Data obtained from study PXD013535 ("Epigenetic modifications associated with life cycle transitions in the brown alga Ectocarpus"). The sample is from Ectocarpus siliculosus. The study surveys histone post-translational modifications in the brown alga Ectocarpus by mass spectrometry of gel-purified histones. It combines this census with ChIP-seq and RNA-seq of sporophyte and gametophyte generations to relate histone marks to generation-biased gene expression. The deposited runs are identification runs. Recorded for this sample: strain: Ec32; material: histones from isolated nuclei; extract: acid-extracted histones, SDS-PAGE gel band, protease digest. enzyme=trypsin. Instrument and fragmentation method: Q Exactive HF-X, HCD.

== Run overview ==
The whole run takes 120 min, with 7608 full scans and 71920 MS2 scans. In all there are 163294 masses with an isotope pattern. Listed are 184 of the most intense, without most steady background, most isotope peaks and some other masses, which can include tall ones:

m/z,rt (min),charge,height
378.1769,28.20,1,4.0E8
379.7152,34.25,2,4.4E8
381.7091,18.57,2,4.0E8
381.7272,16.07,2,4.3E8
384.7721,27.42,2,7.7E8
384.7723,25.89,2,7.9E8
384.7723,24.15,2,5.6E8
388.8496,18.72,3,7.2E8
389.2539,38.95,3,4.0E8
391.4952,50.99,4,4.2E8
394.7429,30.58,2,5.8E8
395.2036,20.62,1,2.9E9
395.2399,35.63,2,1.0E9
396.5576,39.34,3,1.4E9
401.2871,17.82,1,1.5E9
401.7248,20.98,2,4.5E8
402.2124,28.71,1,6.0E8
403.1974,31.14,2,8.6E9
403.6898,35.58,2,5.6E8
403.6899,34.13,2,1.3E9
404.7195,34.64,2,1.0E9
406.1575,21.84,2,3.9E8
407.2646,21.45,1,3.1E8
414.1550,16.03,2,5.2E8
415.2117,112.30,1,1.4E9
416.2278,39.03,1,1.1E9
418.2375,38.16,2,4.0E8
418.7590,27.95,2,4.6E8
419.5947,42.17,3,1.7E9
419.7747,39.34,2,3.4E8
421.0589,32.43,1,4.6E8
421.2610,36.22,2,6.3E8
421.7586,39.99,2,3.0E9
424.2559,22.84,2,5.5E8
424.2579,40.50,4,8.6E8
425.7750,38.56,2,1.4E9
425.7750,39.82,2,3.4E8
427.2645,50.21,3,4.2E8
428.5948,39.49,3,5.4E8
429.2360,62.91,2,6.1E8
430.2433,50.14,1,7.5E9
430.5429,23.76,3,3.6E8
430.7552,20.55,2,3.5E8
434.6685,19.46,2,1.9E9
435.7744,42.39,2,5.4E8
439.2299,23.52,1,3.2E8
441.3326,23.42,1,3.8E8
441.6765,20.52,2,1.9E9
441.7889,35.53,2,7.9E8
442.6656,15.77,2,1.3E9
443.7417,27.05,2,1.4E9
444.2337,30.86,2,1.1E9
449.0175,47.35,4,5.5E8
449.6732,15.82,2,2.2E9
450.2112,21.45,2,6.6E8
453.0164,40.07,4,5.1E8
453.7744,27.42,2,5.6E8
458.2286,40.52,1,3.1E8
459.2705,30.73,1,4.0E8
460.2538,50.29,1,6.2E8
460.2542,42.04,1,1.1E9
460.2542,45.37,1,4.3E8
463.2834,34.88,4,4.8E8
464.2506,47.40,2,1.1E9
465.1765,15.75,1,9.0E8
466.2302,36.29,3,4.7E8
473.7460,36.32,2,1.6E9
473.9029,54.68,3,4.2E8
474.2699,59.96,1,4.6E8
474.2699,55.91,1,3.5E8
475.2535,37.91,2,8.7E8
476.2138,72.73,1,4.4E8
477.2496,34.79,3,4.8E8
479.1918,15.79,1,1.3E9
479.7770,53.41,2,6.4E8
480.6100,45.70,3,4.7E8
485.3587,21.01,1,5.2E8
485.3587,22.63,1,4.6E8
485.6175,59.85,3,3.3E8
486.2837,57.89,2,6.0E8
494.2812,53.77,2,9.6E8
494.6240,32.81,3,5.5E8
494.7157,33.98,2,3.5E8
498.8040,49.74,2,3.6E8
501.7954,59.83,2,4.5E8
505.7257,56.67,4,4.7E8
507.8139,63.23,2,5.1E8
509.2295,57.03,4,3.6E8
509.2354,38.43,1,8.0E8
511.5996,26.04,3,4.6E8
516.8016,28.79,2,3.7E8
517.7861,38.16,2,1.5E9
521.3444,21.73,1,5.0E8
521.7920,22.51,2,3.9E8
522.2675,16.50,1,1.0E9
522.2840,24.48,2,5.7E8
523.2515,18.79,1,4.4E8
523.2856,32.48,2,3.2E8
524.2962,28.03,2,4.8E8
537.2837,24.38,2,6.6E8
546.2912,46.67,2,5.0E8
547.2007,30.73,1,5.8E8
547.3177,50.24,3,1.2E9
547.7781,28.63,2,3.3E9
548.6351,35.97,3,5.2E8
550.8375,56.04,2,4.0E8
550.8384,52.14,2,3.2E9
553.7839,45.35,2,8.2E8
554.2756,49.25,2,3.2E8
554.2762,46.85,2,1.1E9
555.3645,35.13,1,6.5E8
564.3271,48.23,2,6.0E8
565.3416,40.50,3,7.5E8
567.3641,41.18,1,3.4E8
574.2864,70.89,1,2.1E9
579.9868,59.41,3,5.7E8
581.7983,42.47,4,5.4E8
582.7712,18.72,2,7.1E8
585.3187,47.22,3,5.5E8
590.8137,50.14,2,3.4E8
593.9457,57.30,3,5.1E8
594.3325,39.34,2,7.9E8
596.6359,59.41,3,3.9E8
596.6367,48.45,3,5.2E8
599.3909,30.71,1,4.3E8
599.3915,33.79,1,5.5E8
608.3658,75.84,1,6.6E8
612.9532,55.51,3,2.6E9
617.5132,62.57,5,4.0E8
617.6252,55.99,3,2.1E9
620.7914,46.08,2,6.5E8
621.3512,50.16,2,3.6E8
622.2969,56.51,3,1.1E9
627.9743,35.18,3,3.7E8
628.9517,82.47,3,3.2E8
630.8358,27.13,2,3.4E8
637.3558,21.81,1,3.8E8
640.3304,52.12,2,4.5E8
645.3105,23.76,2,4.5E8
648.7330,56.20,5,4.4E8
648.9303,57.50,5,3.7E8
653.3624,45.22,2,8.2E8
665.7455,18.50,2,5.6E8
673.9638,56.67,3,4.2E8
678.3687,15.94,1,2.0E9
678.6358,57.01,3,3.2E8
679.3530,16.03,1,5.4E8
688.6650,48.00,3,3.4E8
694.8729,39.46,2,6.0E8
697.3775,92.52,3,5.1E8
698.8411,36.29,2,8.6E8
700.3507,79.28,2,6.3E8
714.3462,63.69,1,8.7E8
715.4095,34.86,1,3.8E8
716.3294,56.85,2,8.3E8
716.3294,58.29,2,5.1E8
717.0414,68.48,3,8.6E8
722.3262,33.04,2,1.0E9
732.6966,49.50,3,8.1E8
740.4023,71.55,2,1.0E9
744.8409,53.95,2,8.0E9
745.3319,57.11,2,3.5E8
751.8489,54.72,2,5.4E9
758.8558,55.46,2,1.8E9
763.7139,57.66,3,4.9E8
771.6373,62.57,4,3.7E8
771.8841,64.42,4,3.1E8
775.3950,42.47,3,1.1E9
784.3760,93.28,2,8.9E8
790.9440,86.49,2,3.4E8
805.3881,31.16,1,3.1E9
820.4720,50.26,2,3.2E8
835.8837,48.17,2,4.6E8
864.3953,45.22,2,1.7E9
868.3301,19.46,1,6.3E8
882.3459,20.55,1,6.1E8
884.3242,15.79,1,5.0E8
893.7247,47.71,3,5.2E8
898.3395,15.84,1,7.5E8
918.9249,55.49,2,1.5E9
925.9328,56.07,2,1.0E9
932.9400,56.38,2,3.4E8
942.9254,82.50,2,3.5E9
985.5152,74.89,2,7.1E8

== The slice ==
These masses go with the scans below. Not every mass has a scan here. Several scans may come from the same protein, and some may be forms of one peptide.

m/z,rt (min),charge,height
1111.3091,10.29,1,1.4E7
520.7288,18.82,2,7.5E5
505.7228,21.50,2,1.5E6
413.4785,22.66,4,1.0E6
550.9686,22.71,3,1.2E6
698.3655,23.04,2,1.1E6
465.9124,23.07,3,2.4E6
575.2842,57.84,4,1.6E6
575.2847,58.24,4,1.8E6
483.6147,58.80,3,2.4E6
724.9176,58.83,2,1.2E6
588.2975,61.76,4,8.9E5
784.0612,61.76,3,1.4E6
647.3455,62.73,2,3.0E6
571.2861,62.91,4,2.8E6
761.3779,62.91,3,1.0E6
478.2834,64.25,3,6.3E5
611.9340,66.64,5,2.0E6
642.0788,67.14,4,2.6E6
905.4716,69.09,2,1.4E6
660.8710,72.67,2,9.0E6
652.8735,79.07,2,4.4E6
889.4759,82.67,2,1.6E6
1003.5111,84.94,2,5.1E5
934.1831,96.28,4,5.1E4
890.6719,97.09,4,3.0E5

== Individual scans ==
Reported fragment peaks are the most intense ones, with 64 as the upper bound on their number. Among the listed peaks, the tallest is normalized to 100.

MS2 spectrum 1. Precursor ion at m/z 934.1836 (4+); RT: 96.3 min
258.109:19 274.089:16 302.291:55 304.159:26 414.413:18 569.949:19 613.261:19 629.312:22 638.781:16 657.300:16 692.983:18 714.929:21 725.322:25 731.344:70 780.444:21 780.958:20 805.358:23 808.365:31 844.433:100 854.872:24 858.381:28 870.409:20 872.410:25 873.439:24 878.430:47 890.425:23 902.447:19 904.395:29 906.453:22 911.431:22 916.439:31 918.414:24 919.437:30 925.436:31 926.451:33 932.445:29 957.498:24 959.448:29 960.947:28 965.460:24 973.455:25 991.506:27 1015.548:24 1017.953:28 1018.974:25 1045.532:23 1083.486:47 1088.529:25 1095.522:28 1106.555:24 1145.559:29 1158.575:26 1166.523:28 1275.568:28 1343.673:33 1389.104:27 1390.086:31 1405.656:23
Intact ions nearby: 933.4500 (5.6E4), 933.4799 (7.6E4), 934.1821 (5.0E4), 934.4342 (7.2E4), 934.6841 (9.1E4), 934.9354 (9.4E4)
Interpretation: M[+15.9949]RIEGQILGFDEYMNLVLDEAEEVDM[+15.9949]KNDER (0.90)
Protein: Small nuclear ribonucleoprotein E (SmE, D8LD43)
What each peak is: 258.109 (y4-H2O^2+), 304.159 (y2), 731.344 (b6), 808.365 (y6), 844.433 (b7), 854.872 (y14^2+), 858.381 (y21^3+), 904.395 (y15^2+), 960.947 (y16^2+), 1017.953 (y17^2+), 1083.486 (y18^2+), 1389.104 (y23^2+), 1405.656 (b12)

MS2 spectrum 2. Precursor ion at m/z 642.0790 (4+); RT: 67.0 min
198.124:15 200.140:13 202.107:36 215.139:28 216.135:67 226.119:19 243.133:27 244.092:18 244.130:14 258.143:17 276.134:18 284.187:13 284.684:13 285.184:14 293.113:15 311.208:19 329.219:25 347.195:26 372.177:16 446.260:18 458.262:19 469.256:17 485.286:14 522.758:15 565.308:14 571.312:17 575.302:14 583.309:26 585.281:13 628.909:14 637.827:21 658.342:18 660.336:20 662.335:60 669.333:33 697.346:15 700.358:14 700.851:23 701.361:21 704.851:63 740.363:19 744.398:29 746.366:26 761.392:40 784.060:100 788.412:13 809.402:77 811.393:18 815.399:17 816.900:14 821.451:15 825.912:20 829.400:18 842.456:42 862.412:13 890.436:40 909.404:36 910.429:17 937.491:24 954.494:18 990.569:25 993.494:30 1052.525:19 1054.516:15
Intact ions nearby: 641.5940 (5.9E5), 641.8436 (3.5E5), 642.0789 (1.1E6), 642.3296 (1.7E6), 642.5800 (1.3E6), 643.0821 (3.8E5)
Interpretation: SKLEEAKEEIAGDLDKFSEVAEK (0.99)
Protein: Peptidyl-prolyl cis-trans isomerase (Esi_0014_0067, D8LEV0)
What each peak is: 198.124 (b2-H2O), 200.140 (internal AK), 215.139 (internal LE-CO), 216.135 (b2), 243.133 (internal LE), 244.092 (internal AGD), 244.130 (internal DK), 258.143 (y2-H2O), 311.208 (b3-H2O), 329.219 (b3), 347.195 (y3), 372.177 (internal LEE), 446.260 (y4), 458.262 (b4), 469.256 (y8^2+), 522.758 (b9^2+), 575.302 (y5), 583.309 (y10^2+), 637.827 (precursor-NH3^4+), 658.342 (b6), 660.336 (y18^3+), 662.335 (y6), 669.333 (y12^2+), 700.851 (b13^2+), 704.851 (y13^2+), 740.363 (b20^3+), 746.366 (y20^3+), 761.392 (y14^2+), 784.060 (y21^3+), 809.402 (y7), 816.900 (y15-H2O^2+), 825.912 (y15^2+), 890.436 (y16^2+), 937.491 (y8), 954.494 (y17^2+), 1052.525 (y9), 1054.516 (y19^2+)

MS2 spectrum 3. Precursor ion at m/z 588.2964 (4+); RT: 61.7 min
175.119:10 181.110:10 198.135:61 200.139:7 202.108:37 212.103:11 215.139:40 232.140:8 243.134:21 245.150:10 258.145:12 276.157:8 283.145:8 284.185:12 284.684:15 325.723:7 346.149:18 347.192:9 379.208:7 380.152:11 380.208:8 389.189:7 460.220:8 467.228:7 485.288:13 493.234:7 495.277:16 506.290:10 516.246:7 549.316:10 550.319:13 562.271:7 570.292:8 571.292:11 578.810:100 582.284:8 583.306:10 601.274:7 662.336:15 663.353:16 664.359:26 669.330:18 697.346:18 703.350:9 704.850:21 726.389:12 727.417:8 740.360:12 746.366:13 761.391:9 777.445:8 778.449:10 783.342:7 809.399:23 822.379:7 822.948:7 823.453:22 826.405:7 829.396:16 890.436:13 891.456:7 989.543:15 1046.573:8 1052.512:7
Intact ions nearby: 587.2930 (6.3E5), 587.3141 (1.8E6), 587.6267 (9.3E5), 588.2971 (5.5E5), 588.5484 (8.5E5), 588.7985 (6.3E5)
Relative to scan 2, the neutral mass is about 215.13 Da lighter. Recurring here: that scan's y7, y9, y10^2+, y12^2+, y13^2+, y14^2+, y16^2+ and y20^3+. Shifted by that mass: scan 2's b4 to 243.134 (b2 here).
Interpretation: LEEAKEEIAGDLDKFSEVAEK (0.99)
Protein: Peptidyl-prolyl cis-trans isomerase (Esi_0014_0067, D8LEV0)
What each peak is: 215.139 (a2), 243.134 (b2), 258.145 (y2-H2O), 276.157 (y2), 347.192 (y3), 583.306 (y10^2+), 662.336 (y6), 669.330 (y12^2+), 703.350 (y19^3+), 704.850 (y13^2+), 746.366 (y20^3+), 761.391 (y14^2+), 809.399 (y7), 829.396 (b7), 890.436 (y16^2+), 1052.512 (y9)

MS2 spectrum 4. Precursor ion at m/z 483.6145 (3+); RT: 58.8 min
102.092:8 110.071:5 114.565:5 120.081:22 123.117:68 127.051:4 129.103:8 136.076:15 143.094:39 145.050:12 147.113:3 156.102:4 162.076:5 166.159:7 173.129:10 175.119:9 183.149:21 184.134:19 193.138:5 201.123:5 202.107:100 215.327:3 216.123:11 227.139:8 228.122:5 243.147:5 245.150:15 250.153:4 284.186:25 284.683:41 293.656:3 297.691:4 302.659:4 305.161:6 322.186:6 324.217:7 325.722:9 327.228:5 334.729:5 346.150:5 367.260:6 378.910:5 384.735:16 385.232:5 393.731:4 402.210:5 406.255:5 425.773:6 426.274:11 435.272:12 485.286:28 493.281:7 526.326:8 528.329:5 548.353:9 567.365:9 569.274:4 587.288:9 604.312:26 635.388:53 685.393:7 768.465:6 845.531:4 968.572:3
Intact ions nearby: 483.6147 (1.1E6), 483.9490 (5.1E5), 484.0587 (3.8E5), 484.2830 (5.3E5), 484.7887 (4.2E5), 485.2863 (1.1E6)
Interpretation: KVM[+15.9949]TQPISLIFR (0.99)
Protein: Small nuclear ribonucleoprotein E (SmE, D8LD43)
What each peak is: 120.081 (imm F), 175.119 (y1), 293.656 (b5-H2O^2+), 302.659 (b5^2+), 305.161 (y2-NH3), 322.186 (y2), 435.272 (y3), 548.353 (y4), 587.288 (b5-NH3), 604.312 (b5), 635.388 (y5), 845.531 (y7)

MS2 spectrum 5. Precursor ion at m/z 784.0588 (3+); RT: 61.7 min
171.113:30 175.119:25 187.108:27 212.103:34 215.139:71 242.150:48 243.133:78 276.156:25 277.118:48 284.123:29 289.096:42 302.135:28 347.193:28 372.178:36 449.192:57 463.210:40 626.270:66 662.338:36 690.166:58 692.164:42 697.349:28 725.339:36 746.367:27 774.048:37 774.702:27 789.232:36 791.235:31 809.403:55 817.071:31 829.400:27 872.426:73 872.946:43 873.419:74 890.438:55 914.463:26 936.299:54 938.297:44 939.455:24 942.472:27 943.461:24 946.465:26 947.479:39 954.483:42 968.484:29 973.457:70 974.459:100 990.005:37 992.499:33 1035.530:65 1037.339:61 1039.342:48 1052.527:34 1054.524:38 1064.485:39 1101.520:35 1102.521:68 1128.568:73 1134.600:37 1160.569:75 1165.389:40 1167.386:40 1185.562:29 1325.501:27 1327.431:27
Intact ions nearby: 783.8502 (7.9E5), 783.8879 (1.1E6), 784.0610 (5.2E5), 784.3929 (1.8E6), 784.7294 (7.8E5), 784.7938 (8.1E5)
The same neutral mass as scan 3, at another charge and at about the same time. The peaks in common include that scan's b7, y2, y3, y6, y7, y9, y16^2+ and y20^3+.
Interpretation: LEEAKEEIAGDLDKFSEVAEK (0.99)
Protein: Peptidyl-prolyl cis-trans isomerase (Esi_0014_0067, D8LEV0)
What each peak is: 215.139 (a2), 242.150 (internal IAG), 243.133 (b2), 276.156 (y2), 347.193 (y3), 372.178 (b3), 662.338 (y6), 746.367 (y20^3+), 809.403 (y7), 829.400 (b7), 890.438 (y16^2+), 942.472 (b8), 954.483 (y17^2+), 990.005 (y18^2+), 1052.527 (y9), 1054.524 (y19^2+), 1102.521 (b20^2+), 1185.562 (b11)

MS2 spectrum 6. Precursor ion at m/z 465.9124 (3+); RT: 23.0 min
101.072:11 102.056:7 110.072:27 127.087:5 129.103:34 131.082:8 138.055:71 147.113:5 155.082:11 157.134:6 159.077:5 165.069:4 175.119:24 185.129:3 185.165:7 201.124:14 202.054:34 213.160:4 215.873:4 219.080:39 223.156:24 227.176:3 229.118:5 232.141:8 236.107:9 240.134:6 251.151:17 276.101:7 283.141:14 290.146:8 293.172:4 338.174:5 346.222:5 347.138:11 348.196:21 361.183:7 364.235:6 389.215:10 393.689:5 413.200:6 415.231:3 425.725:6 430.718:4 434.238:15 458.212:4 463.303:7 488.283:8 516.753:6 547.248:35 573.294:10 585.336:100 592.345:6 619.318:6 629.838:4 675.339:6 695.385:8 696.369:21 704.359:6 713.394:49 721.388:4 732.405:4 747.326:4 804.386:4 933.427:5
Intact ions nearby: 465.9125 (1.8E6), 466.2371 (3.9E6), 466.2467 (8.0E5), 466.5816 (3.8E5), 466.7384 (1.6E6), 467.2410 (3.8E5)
Interpretation: HILVEEKGEEGR (0.99)
Protein: Peptidyl-prolyl cis-trans isomerase (Esi_0014_0067, D8LEV0)
What each peak is: 102.056 (imm E), 110.072 (imm H), 175.119 (y1), 223.156 (a2), 232.141 (y2), 251.151 (b2), 338.174 (y6^2+), 346.222 (b3-H2O), 361.183 (y3), 364.235 (b3), 393.689 (y7-H2O^2+), 458.212 (y8-H2O^2+), 463.303 (b4), 516.753 (y9^2+), 547.248 (y5), 573.294 (y10^2+), 592.345 (b5), 629.838 (y11^2+), 675.339 (y6), 721.388 (b6), 804.386 (y7), 933.427 (y8)

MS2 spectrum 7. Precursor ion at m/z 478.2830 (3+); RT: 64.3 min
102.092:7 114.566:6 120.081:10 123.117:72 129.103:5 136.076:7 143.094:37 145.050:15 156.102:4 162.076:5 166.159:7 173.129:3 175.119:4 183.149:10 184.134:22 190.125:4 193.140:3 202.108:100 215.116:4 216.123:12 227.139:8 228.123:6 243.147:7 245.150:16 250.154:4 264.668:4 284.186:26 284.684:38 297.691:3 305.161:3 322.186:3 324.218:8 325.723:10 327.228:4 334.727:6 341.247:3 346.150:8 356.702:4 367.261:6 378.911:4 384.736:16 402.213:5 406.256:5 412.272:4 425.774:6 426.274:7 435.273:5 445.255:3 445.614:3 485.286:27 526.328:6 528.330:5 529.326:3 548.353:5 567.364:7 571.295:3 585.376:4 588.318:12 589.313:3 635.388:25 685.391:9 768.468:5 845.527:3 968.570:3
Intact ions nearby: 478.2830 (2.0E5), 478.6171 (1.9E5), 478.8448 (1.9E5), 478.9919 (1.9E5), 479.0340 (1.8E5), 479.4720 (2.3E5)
Relative to scan 4, the neutral mass is about 15.99 Da lighter. Recurring here: scan 4's y1, y2, y3, y4, y5 and y7. Moved by the same mass: that scan's b5 to 588.318.
Interpretation: KVMTQPISLIFR (0.90)
Protein: Small nuclear ribonucleoprotein E (SmE, D8LD43)
What each peak is: 120.081 (imm F), 175.119 (y1), 305.161 (y2-NH3), 322.186 (y2), 435.273 (y3), 548.353 (y4), 571.295 (b5-NH3), 588.318 (b5), 635.388 (y5), 845.527 (y7)

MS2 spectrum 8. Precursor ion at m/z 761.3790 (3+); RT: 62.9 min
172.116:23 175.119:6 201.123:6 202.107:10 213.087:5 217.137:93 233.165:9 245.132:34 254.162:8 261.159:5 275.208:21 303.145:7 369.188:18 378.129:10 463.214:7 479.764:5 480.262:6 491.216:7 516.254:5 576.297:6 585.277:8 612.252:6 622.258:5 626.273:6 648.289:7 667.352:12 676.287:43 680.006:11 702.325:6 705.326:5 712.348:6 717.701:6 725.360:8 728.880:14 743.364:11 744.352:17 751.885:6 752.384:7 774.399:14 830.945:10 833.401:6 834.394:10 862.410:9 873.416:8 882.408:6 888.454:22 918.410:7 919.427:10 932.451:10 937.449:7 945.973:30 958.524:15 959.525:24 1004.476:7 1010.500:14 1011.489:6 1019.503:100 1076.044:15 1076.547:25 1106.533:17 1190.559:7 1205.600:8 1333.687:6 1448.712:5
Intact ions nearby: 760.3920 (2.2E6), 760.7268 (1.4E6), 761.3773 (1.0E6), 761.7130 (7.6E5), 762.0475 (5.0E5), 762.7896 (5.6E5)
Interpretation: MLFDDIVDKVSGKEEEGDKK (0.99)
Protein: Peptidyl-prolyl cis-trans isomerase (Esi_0014_0067, D8LEV0)
What each peak is: 217.137 (a2), 233.165 (internal LF-CO), 245.132 (b2), 261.159 (internal LF), 275.208 (y2), 378.129 (internal FDD), 491.216 (internal LFDD), 576.297 (y5), 622.258 (b5), 667.352 (y12^2+), 680.006 (y18^3+), 717.701 (y19^3+), 774.399 (y14^2+), 830.945 (y15^2+), 834.394 (b7), 888.454 (y16^2+), 937.449 (y17-NH3^2+), 945.973 (y17^2+), 1004.476 (b18^2+), 1010.500 (y18-H2O^2+), 1019.503 (y9), 1076.044 (y19^2+), 1076.547 (y19^2+ iso1), 1106.533 (y10), 1205.600 (y11), 1333.687 (y12), 1448.712 (y13)

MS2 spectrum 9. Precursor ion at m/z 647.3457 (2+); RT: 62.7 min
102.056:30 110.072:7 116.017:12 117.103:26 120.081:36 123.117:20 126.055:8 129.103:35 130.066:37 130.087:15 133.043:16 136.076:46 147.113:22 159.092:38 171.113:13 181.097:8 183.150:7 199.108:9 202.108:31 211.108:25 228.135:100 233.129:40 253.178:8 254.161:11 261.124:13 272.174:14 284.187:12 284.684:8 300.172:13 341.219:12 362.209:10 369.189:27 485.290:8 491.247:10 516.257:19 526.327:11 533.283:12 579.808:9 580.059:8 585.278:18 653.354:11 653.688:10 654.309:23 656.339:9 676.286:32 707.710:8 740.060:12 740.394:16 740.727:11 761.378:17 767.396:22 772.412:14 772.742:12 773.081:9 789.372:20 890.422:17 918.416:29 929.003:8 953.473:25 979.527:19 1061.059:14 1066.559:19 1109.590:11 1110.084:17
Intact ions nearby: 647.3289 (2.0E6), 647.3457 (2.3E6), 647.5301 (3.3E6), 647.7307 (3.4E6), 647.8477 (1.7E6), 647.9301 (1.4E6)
Interpretation: VQIWLYENTK (0.99)
Protein: Small nuclear ribonucleoprotein E (SmE, D8LD43)
What each peak is: 102.056 (imm E), 129.103 (y1-H2O), 130.087 (y1-NH3), 136.076 (imm Y), 147.113 (y1), 159.092 (imm W), 211.108 (b2-NH3), 228.135 (b2), 341.219 (b3), 491.247 (y4), 654.309 (y5), 767.396 (y6), 953.473 (y7), 1066.559 (y8)

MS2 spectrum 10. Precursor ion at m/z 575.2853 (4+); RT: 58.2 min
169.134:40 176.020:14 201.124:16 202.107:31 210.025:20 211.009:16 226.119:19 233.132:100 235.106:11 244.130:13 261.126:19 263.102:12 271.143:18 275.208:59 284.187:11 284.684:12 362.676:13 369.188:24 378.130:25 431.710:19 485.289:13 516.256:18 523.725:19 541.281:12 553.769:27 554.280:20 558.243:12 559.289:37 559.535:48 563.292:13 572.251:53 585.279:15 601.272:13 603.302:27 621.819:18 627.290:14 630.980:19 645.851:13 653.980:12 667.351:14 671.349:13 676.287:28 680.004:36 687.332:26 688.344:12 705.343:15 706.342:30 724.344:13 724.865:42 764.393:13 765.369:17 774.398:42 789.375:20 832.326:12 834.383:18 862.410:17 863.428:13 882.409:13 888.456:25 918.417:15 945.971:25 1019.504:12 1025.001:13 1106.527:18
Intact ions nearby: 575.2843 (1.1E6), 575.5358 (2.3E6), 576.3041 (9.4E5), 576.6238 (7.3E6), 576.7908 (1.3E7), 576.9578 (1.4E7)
Against scan 8, the neutral mass is about 16.00 Da heavier. The peaks in common include scan 8's y2, y9, y10, y12^2+, y14^2+, y16^2+, y17^2+ and y18^3+. Moved by the same mass: that scan's b2 to 261.126.
Interpretation: M[+15.9949]LFDDIVDKVSGKEEEGDKK (0.99)
Protein: Peptidyl-prolyl cis-trans isomerase (Esi_0014_0067, D8LEV0)
What each peak is: 226.119 (internal VSG-H2O), 233.132 (a2), 244.130 (internal VSG), 261.126 (b2), 275.208 (y2), 378.130 (internal FDD), 553.769 (y10^2+), 603.302 (y11^2+), 630.980 (y17^3+), 667.351 (y12^2+), 680.004 (y18^3+), 687.332 (y6-H2O), 705.343 (y6), 724.865 (y13^2+), 774.398 (y14^2+), 834.383 (y7), 888.456 (y16^2+), 945.971 (y17^2+), 1019.504 (y9), 1106.527 (y10)

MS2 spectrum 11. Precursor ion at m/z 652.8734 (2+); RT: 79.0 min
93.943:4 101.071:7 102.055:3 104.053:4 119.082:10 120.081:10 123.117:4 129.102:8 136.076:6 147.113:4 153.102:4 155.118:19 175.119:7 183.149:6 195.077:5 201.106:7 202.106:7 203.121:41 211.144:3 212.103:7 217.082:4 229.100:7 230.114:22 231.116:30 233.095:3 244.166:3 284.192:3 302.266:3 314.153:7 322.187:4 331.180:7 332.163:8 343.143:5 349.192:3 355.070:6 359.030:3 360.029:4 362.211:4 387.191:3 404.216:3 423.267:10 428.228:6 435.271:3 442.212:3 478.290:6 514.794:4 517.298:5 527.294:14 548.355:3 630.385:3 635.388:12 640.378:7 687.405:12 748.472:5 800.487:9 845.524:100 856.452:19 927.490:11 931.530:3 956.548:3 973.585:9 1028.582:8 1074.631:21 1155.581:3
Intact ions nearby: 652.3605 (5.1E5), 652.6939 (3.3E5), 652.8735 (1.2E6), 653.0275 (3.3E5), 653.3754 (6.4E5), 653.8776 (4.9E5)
Relative to scan 7, this peptide measures about 128.09 Da lighter. Shared peaks include that scan's y1, y2, y3, y4, y5 and y7.
Interpretation: VMTQPISLIFR (0.99)
Protein: Small nuclear ribonucleoprotein E (SmE, D8LD43)
What each peak is: 101.071 (imm Q), 104.053 (imm M), 120.081 (imm F), 175.119 (y1), 183.149 (internal PI-CO), 203.121 (a2), 211.144 (internal PI), 212.103 (internal TQ-H2O), 230.114 (internal TQ), 231.116 (b2), 233.095 (internal MT), 314.153 (b3-H2O), 322.187 (y2), 332.163 (b3), 423.267 (y7^2+), 435.271 (y3), 442.212 (b4-H2O), 478.290 (y8-H2O^2+), 548.355 (y4), 635.388 (y5), 748.472 (y6), 845.524 (y7), 956.548 (y8-NH3), 973.585 (y8), 1074.631 (y9)
Likely interfering peptide: RVGDVLTDAPMIGLLQEK [z=3] - 147.113 (y1), 404.216 (y3), 428.228 (b4), 517.298 (y4), 527.294 (b5), 630.385 (y5), 640.378 (b6), 687.405 (y6), 800.487 (y7), 856.452 (b8), 927.490 (b9), 931.530 (y8), 1028.582 (y9), 1155.581 (b11)

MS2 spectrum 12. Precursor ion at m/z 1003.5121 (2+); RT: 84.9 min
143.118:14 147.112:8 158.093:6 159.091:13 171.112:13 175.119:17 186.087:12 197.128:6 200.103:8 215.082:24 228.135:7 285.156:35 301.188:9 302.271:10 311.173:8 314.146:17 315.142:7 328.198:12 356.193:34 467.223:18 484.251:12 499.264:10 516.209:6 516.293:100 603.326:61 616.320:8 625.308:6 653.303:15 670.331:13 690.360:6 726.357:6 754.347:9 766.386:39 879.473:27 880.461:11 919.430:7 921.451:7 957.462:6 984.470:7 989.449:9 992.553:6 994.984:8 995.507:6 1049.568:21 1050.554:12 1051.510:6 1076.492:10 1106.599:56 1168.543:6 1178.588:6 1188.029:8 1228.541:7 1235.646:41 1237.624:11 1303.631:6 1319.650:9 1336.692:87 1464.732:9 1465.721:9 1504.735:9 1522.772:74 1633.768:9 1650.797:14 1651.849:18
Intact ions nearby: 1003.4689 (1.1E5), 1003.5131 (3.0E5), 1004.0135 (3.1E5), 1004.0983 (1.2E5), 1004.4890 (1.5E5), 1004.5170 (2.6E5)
Interpretation: no confident match

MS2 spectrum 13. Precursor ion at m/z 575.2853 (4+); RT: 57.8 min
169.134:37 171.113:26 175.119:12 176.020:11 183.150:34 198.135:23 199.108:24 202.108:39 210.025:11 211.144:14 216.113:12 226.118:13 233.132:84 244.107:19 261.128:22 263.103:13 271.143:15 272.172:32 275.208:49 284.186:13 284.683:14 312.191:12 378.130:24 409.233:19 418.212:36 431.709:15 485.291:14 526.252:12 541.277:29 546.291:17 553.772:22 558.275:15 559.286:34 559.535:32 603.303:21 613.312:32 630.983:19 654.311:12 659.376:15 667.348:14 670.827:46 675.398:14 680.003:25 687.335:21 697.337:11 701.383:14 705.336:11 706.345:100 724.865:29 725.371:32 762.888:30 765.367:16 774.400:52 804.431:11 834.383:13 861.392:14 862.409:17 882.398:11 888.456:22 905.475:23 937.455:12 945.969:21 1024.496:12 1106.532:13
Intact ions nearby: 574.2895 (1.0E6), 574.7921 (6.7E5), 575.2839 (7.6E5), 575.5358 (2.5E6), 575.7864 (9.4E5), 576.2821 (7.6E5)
The same precursor as scan 10 and at about the same time. Recurring here: that scan's y11^2+, y12^2+, y13^2+, y14^2+, y16^2+, y17^2+, y17^3+ and y18^3+.
Interpretation: M[+15.9949]LFDDIVDKVSGKEEEGDKK (0.99)
Protein: Peptidyl-prolyl cis-trans isomerase (Esi_0014_0067, D8LEV0)
What each peak is: 233.132 (a2), 261.128 (b2), 275.208 (y2), 378.130 (internal FDD), 553.772 (y10^2+), 559.286 (precursor-CH4SO^4+), 559.535 (precursor-CH4SO^4+ iso1), 603.303 (y11^2+), 630.983 (y17^3+), 667.348 (y12^2+), 680.003 (y18^3+), 687.335 (y6-H2O), 705.336 (y6), 724.865 (y13^2+), 725.371 (y13^2+ iso1), 774.400 (y14^2+), 834.383 (y7), 888.456 (y16^2+), 937.455 (y17-NH3^2+), 945.969 (y17^2+), 1106.532 (y10)

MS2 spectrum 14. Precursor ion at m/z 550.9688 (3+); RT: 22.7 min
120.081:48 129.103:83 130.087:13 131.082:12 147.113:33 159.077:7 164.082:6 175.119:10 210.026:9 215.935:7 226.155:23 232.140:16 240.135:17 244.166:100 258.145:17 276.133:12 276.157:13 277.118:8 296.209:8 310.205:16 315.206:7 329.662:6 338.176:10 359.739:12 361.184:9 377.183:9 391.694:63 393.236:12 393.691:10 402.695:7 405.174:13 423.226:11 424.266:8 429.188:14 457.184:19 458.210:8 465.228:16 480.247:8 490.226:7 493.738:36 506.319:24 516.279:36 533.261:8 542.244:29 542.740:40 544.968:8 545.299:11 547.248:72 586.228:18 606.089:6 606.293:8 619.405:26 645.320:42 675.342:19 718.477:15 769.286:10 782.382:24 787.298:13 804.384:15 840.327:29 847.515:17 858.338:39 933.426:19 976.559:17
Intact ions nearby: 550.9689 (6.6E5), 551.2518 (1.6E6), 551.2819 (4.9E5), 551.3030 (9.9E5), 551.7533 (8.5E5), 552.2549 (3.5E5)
Compared with scan 6, this peptide measures about 255.17 Da heavier. The peaks in common include that scan's y1, y2, y3, y5, y6, y6^2+, y7 and y8. Shifted by that mass: scan 6's b2 to 506.319 (b4 here), b3 to 619.405 (b5 here), b4 to 718.477 (b6 here), b5 to 847.515 (b7 here), b6 to 976.559 (b8 here).
Interpretation: VRHILVEEKGEEGR (0.99)
Protein: Peptidyl-prolyl cis-trans isomerase (Esi_0014_0067, D8LEV0)
What each peak is: 175.119 (y1), 232.140 (y2), 310.205 (b5^2+), 329.662 (y6-NH3^2+), 338.176 (y6^2+), 359.739 (b6^2+), 361.184 (y3), 393.236 (b3), 393.691 (y7-H2O^2+), 402.695 (y7^2+), 424.266 (b7^2+), 458.210 (y8-H2O^2+), 490.226 (y4), 506.319 (b4), 544.968 (precursor-H2O^3+), 545.299 (precursor-NH3^3+), 547.248 (y5), 619.405 (b5), 675.342 (y6), 718.477 (b6), 804.384 (y7), 847.515 (b7), 933.426 (y8), 976.559 (b8)

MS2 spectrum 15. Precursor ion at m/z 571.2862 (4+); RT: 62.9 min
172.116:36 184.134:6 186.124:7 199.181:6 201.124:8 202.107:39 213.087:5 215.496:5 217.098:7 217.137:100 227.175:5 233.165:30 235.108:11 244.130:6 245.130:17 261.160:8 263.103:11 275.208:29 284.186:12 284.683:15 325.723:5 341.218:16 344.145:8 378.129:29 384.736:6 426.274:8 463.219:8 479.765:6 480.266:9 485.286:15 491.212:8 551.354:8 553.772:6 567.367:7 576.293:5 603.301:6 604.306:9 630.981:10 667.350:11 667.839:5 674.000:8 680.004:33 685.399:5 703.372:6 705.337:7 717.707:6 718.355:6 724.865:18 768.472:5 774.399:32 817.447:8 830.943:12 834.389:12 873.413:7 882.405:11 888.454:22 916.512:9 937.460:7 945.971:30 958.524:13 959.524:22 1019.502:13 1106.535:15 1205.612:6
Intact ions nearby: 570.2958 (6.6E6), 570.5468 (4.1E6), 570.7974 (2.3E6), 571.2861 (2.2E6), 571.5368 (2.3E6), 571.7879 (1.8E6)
Same neutral mass as scan 8, in a different charge state and at about the same time. Shared peaks include scan 8's y11, y12^2+, y14^2+, y15^2+, y16^2+, y17^2+, y18^3+ and y19^3+.
Interpretation: MLFDDIVDKVSGKEEEGDKK (0.99)
Protein: Peptidyl-prolyl cis-trans isomerase (Esi_0014_0067, D8LEV0)
What each peak is: 186.124 (internal GK), 217.137 (a2), 233.165 (internal LF-CO), 235.108 (internal FD-CO), 244.130 (internal DK), 245.130 (b2), 261.160 (internal LF), 263.103 (internal FD), 275.208 (y2), 344.145 (internal DDI), 378.129 (internal FDD), 491.212 (internal LFDD), 553.772 (y10^2+), 576.293 (y5), 603.301 (y11^2+), 630.981 (y17^3+), 667.350 (y12^2+), 680.004 (y18^3+), 705.337 (y6), 717.707 (y19^3+), 724.865 (b13^2+), 774.399 (y14^2+), 830.943 (y15^2+), 834.389 (y7), 888.454 (y16^2+), 937.460 (y17-NH3^2+), 945.971 (y17^2+), 1019.502 (y9), 1106.535 (y10), 1205.612 (y11)

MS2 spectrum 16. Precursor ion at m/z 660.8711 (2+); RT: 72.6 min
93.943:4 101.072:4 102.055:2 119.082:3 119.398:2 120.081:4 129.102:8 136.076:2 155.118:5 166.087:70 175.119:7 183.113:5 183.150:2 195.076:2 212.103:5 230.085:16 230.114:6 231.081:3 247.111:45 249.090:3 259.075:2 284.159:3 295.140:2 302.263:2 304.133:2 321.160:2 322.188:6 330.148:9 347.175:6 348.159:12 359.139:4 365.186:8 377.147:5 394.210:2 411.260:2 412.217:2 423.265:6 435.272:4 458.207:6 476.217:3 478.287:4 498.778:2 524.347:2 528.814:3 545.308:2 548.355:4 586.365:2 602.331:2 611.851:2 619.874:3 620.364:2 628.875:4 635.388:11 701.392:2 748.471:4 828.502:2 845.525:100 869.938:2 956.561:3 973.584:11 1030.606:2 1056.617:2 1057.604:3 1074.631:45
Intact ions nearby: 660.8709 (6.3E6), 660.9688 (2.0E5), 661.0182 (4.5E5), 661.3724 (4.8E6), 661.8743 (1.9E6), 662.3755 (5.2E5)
Against scan 11, the neutral mass is about 16.00 Da heavier. Recurring here: scan 11's y3, y4, y5, y6, y7, y7^2+, y8 and y9. Shifted by that mass: scan 11's b2 to 247.111, b3 to 348.159.
Interpretation: VM[+15.9949]TQPISLIFR (0.99)
Protein: Small nuclear ribonucleoprotein E (SmE, D8LD43)
What each peak is: 101.072 (imm Q), 120.081 (imm F), 175.119 (y1), 183.113 (b2-CH4SO), 212.103 (internal TQ-H2O), 230.114 (internal TQ), 231.081 (internal M[+15.9949]T-H2O), 247.111 (b2), 249.090 (internal M[+15.9949]T), 284.159 (b3-CH4SO), 322.188 (y2), 330.148 (b3-H2O), 348.159 (b3), 359.139 (internal M[+15.9949]TQ-H2O), 377.147 (internal M[+15.9949]TQ), 411.260 (internal PISL), 412.217 (b4-CH4SO), 423.265 (y7^2+), 435.272 (y3), 458.207 (b4-H2O), 476.217 (b4), 478.287 (y8-H2O^2+), 524.347 (internal PISLI), 528.814 (y9-H2O^2+), 548.355 (y4), 602.331 (y10-H2O^2+), 628.875 (precursor-CH4SO^2+), 635.388 (y5), 748.471 (y6), 828.502 (y7-NH3), 845.525 (y7), 956.561 (y8-NH3), 973.584 (y8), 1056.617 (y9-H2O), 1057.604 (y9-NH3), 1074.631 (y9)

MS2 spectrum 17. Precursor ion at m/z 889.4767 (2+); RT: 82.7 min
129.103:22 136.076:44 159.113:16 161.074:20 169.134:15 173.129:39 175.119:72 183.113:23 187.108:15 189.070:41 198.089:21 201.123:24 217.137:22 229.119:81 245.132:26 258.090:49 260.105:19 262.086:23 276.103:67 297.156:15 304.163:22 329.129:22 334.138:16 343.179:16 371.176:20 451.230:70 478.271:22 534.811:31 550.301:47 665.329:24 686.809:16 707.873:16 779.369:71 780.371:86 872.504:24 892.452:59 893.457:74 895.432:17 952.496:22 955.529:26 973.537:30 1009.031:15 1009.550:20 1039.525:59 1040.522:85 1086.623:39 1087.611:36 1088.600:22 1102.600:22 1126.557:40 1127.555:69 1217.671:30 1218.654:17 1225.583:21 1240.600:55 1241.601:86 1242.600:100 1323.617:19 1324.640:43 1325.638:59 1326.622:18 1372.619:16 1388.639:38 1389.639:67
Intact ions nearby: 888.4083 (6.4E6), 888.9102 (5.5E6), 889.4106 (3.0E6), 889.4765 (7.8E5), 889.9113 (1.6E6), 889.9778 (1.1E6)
Interpretation: IMLKGDTITLMQSVEV (0.90)
Protein: Small nuclear ribonucleoprotein E (SmE, D8LD43)
What each peak is: 217.137 (a2), 229.119 (y2-H2O), 245.132 (b2), 478.271 (b9-H2O^2+), 534.811 (b10-H2O^2+), 707.873 (b13-H2O^2+), 955.529 (b9-H2O), 973.537 (b9), 1086.623 (b10), 1217.671 (b11)
Likely interfering peptide: GMSIM[+15.9949]NSFINDVFER [z=2] - 175.119 (y1), 189.070 (b2), 276.103 (b3), 304.163 (y2), 451.230 (y3), 550.301 (y4), 665.329 (y5), 779.369 (y6), 892.452 (y7), 1039.525 (y8), 1126.557 (y9), 1240.600 (y10)

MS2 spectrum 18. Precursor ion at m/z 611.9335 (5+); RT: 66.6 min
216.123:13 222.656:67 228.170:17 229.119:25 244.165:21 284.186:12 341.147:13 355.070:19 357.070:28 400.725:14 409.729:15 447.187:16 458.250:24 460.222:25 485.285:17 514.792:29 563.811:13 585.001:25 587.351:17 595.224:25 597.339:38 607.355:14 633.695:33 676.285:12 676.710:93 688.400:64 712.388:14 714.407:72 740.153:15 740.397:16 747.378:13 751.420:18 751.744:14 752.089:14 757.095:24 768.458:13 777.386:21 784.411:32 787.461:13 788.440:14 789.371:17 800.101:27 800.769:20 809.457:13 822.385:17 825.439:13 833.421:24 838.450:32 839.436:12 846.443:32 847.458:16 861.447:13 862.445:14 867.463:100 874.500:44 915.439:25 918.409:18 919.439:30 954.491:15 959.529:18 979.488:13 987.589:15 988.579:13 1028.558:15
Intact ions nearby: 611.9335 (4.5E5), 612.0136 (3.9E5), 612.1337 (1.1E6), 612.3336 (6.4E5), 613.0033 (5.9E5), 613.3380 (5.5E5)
Interpretation: no confident match

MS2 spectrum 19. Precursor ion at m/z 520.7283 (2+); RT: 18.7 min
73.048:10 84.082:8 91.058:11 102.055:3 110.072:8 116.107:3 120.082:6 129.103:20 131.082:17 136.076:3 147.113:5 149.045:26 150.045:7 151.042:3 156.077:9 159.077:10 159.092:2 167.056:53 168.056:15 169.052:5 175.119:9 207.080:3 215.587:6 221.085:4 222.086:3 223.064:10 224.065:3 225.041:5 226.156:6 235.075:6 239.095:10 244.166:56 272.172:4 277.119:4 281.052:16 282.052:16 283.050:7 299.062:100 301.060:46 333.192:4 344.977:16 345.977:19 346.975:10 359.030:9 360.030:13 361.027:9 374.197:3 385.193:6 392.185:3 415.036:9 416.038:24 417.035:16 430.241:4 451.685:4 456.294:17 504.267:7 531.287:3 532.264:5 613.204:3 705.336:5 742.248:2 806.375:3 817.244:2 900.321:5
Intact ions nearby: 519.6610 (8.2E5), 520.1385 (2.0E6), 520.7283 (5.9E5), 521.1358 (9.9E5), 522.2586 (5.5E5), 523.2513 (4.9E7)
Interpretation: M[+15.9949]STC[+71.0371]TSAPR (0.40)
Protein: Peptidyl-prolyl cis-trans isomerase (Esi_0014_0067, D8LEV0), if the peptide is right
What each peak is: 175.119 (y1), 207.080 (a2), 235.075 (b2), 272.172 (y2), 430.241 (y4), 531.287 (y5), 705.336 (y6), 806.375 (y7)

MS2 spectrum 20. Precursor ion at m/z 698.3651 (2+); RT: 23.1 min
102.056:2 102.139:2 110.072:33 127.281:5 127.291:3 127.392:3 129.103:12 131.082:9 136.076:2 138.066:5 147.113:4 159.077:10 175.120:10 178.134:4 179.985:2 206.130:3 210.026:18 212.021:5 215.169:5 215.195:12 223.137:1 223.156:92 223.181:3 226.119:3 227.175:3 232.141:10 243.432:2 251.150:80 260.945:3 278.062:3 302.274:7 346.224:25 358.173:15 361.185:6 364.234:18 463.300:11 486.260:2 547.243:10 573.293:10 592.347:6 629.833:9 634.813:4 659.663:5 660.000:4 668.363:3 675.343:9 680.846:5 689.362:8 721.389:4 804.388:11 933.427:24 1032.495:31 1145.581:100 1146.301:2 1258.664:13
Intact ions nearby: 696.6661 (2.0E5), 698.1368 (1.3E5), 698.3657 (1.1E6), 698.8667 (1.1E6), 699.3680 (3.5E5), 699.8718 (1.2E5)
Same neutral mass as scan 6, at another charge and at about the same time. The peaks in common include that scan's y2, y3, y5, y6, y7, y8, y10^2+ and y11^2+.
Interpretation: HILVEEKGEEGR (0.99)
Protein: Peptidyl-prolyl cis-trans isomerase (Esi_0014_0067, D8LEV0)
What each peak is: 102.056 (imm E), 110.072 (imm H), 175.120 (y1), 223.156 (a2), 227.175 (internal IL), 232.141 (y2), 251.150 (b2), 346.224 (b3-H2O), 361.185 (y3), 364.234 (b3), 463.300 (b4), 486.260 (internal VEEK), 547.243 (y5), 573.293 (y10^2+), 592.347 (b5), 629.833 (y11^2+), 675.343 (y6), 689.362 (precursor-H2O^2+), 721.389 (b6), 804.388 (y7), 933.427 (y8), 1032.495 (y9), 1145.581 (y10), 1258.664 (y11)

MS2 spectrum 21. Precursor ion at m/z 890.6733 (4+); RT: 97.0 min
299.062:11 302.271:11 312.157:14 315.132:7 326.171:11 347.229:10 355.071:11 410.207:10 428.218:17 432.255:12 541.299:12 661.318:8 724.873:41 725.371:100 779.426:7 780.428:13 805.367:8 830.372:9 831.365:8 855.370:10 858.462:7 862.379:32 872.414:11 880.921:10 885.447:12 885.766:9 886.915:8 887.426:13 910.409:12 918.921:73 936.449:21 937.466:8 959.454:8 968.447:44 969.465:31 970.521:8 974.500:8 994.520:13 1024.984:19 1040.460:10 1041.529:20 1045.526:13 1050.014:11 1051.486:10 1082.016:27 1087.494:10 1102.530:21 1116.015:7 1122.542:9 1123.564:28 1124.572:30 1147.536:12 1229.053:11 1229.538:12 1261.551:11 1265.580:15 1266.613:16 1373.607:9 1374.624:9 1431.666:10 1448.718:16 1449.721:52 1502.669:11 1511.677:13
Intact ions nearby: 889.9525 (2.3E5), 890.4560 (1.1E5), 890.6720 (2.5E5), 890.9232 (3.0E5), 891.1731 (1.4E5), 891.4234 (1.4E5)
Interpretation: IEGQILGFDEYMNLVLDEAEEVDM[+15.9949]KNDERK via the M+1 peak (0.90)
Protein: Small nuclear ribonucleoprotein E (SmE, D8LD43)
What each peak is: 410.207 (b4-H2O), 428.218 (b4), 432.255 (y3), 541.299 (b5), 661.318 (y5), 830.372 (y14-CH4SO^2+), 858.462 (b8), 862.379 (y14^2+), 886.915 (y15-CH4SO^2+), 910.409 (y15-NH3^2+), 918.921 (y15^2+), 936.449 (y7), 959.454 (y16-H2O^2+), 968.447 (y16^2+), 1024.984 (y17^2+), 1050.014 (y18-CH4SO^2+), 1051.486 (y8), 1082.016 (y18^2+), 1102.530 (b10), 1147.536 (y19^2+), 1229.053 (y20^2+), 1265.580 (b11)

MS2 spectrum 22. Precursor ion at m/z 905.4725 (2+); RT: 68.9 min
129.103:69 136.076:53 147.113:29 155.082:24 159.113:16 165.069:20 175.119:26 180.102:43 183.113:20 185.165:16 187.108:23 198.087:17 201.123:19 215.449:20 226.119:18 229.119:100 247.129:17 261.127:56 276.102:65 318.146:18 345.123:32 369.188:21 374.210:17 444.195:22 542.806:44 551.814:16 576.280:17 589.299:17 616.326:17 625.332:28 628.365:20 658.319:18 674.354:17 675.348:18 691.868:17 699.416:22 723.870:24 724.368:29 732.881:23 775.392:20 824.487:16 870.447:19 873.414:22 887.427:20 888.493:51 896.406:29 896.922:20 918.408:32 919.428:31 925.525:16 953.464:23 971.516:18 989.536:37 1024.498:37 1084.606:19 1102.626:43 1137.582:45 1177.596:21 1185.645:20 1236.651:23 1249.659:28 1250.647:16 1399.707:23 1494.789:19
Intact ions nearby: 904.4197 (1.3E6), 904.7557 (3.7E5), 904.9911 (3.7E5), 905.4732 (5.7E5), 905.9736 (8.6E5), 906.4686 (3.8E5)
Interpretation: IM[+15.9949]LKGDTITLM[+15.9949]QSVEV (0.99)
Protein: Small nuclear ribonucleoprotein E (SmE, D8LD43)
What each peak is: 229.119 (y2-H2O), 247.129 (y2), 261.127 (b2), 374.210 (b3), 542.806 (b10-H2O^2+), 551.814 (b10^2+), 616.326 (b11-H2O^2+), 625.332 (b11^2+), 674.354 (b6), 723.870 (b13-H2O^2+), 724.368 (b13-NH3^2+), 732.881 (b13^2+), 775.392 (b7), 824.487 (b8-CH4SO), 888.493 (b8), 971.516 (b9-H2O), 989.536 (b9), 1084.606 (b10-H2O), 1102.626 (b10), 1249.659 (b11)

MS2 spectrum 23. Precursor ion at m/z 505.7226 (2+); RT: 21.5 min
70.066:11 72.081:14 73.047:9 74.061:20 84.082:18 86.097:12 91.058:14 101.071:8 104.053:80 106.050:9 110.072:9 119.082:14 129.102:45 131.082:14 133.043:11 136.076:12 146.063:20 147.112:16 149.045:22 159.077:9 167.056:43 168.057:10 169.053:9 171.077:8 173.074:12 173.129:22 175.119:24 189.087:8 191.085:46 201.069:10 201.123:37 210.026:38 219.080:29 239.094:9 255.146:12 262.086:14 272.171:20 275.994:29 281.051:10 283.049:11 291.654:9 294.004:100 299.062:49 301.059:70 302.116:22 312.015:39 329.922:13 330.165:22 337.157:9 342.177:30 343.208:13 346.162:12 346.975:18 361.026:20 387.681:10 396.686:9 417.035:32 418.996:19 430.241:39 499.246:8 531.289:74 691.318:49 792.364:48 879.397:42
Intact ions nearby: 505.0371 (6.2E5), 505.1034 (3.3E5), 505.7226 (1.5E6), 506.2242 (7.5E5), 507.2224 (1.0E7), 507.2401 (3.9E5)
Interpretation: MSTC[+57.0215]TSAPR (0.99)
Protein: Peptidyl-prolyl cis-trans isomerase (Esi_0014_0067, D8LEV0)
What each peak is: 70.066 (imm P), 74.061 (imm T), 104.053 (imm M), 133.043 (imm C(cam)), 175.119 (y1), 191.085 (a2), 201.069 (b2-H2O), 219.080 (b2), 255.146 (y2-NH3), 272.171 (y2), 302.116 (b3-H2O), 337.157 (y6-H2O^2+), 343.208 (y3), 346.162 (y6^2+), 387.681 (y7-H2O^2+), 396.686 (y7^2+), 430.241 (y4), 531.289 (y5), 691.318 (y6), 792.364 (y7), 879.397 (y8)

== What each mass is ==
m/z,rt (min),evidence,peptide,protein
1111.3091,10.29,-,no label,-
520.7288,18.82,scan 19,M[+15.9949]STC[+71.0371]TSAPR (only a guess),"Peptidyl-prolyl cis-trans isomerase (D8LEV0), if the peptide is right"
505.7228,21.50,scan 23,MSTC[+57.0215]TSAPR,Peptidyl-prolyl cis-trans isomerase (D8LEV0)
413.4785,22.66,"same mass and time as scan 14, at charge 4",VRHILVEEKGEEGR,Peptidyl-prolyl cis-trans isomerase (D8LEV0)
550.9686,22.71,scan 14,VRHILVEEKGEEGR,Peptidyl-prolyl cis-trans isomerase (D8LEV0)
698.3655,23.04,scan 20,HILVEEKGEEGR,Peptidyl-prolyl cis-trans isomerase (D8LEV0)
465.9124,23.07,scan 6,HILVEEKGEEGR,Peptidyl-prolyl cis-trans isomerase (D8LEV0)
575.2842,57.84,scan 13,M[+15.9949]LFDDIVDKVSGKEEEGDKK,Peptidyl-prolyl cis-trans isomerase (D8LEV0)
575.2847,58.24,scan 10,M[+15.9949]LFDDIVDKVSGKEEEGDKK,Peptidyl-prolyl cis-trans isomerase (D8LEV0)
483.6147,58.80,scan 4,KVM[+15.9949]TQPISLIFR,SmE
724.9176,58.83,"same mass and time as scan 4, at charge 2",KVM[+15.9949]TQPISLIFR,SmE
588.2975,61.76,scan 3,LEEAKEEIAGDLDKFSEVAEK,Peptidyl-prolyl cis-trans isomerase (D8LEV0)
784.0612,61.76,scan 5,LEEAKEEIAGDLDKFSEVAEK,Peptidyl-prolyl cis-trans isomerase (D8LEV0)
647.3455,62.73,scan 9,VQIWLYENTK,SmE
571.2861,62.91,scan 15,MLFDDIVDKVSGKEEEGDKK,Peptidyl-prolyl cis-trans isomerase (D8LEV0)
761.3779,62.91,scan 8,MLFDDIVDKVSGKEEEGDKK,Peptidyl-prolyl cis-trans isomerase (D8LEV0)
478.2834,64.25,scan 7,KVMTQPISLIFR,SmE
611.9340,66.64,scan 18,no label,-
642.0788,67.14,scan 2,SKLEEAKEEIAGDLDKFSEVAEK,Peptidyl-prolyl cis-trans isomerase (D8LEV0)
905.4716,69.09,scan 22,IM[+15.9949]LKGDTITLM[+15.9949]QSVEV,SmE
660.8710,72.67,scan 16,VM[+15.9949]TQPISLIFR,SmE
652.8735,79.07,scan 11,VMTQPISLIFR,SmE
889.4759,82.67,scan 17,IMLKGDTITLMQSVEV,SmE
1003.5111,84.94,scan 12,no label,-
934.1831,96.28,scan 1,M[+15.9949]RIEGQILGFDEYMNLVLDEAEEVDM[+15.9949]KNDER,SmE
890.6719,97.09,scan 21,IEGQILGFDEYMNLVLDEAEEVDM[+15.9949]KNDERK via the M+1 peak,SmE

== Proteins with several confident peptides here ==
- Scans 1, 4, 7, 9, 11, 16, 17, 21 and 22: 6 peptides of Small nuclear ribonucleoprotein E (SmE, D8LD43). These scans cover residues 17-28, 36-77 and 82-97 of its 97 residues.
- Scans 2, 3, 5, 6, 8, 10, 13, 14, 15, 20 and 23: 6 peptides of Peptidyl-prolyl cis-trans isomerase (Esi_0014_0067, D8LEV0). These scans cover residues 65-110 and 165-184 of its 184 residues. Scan 19 may belong here too.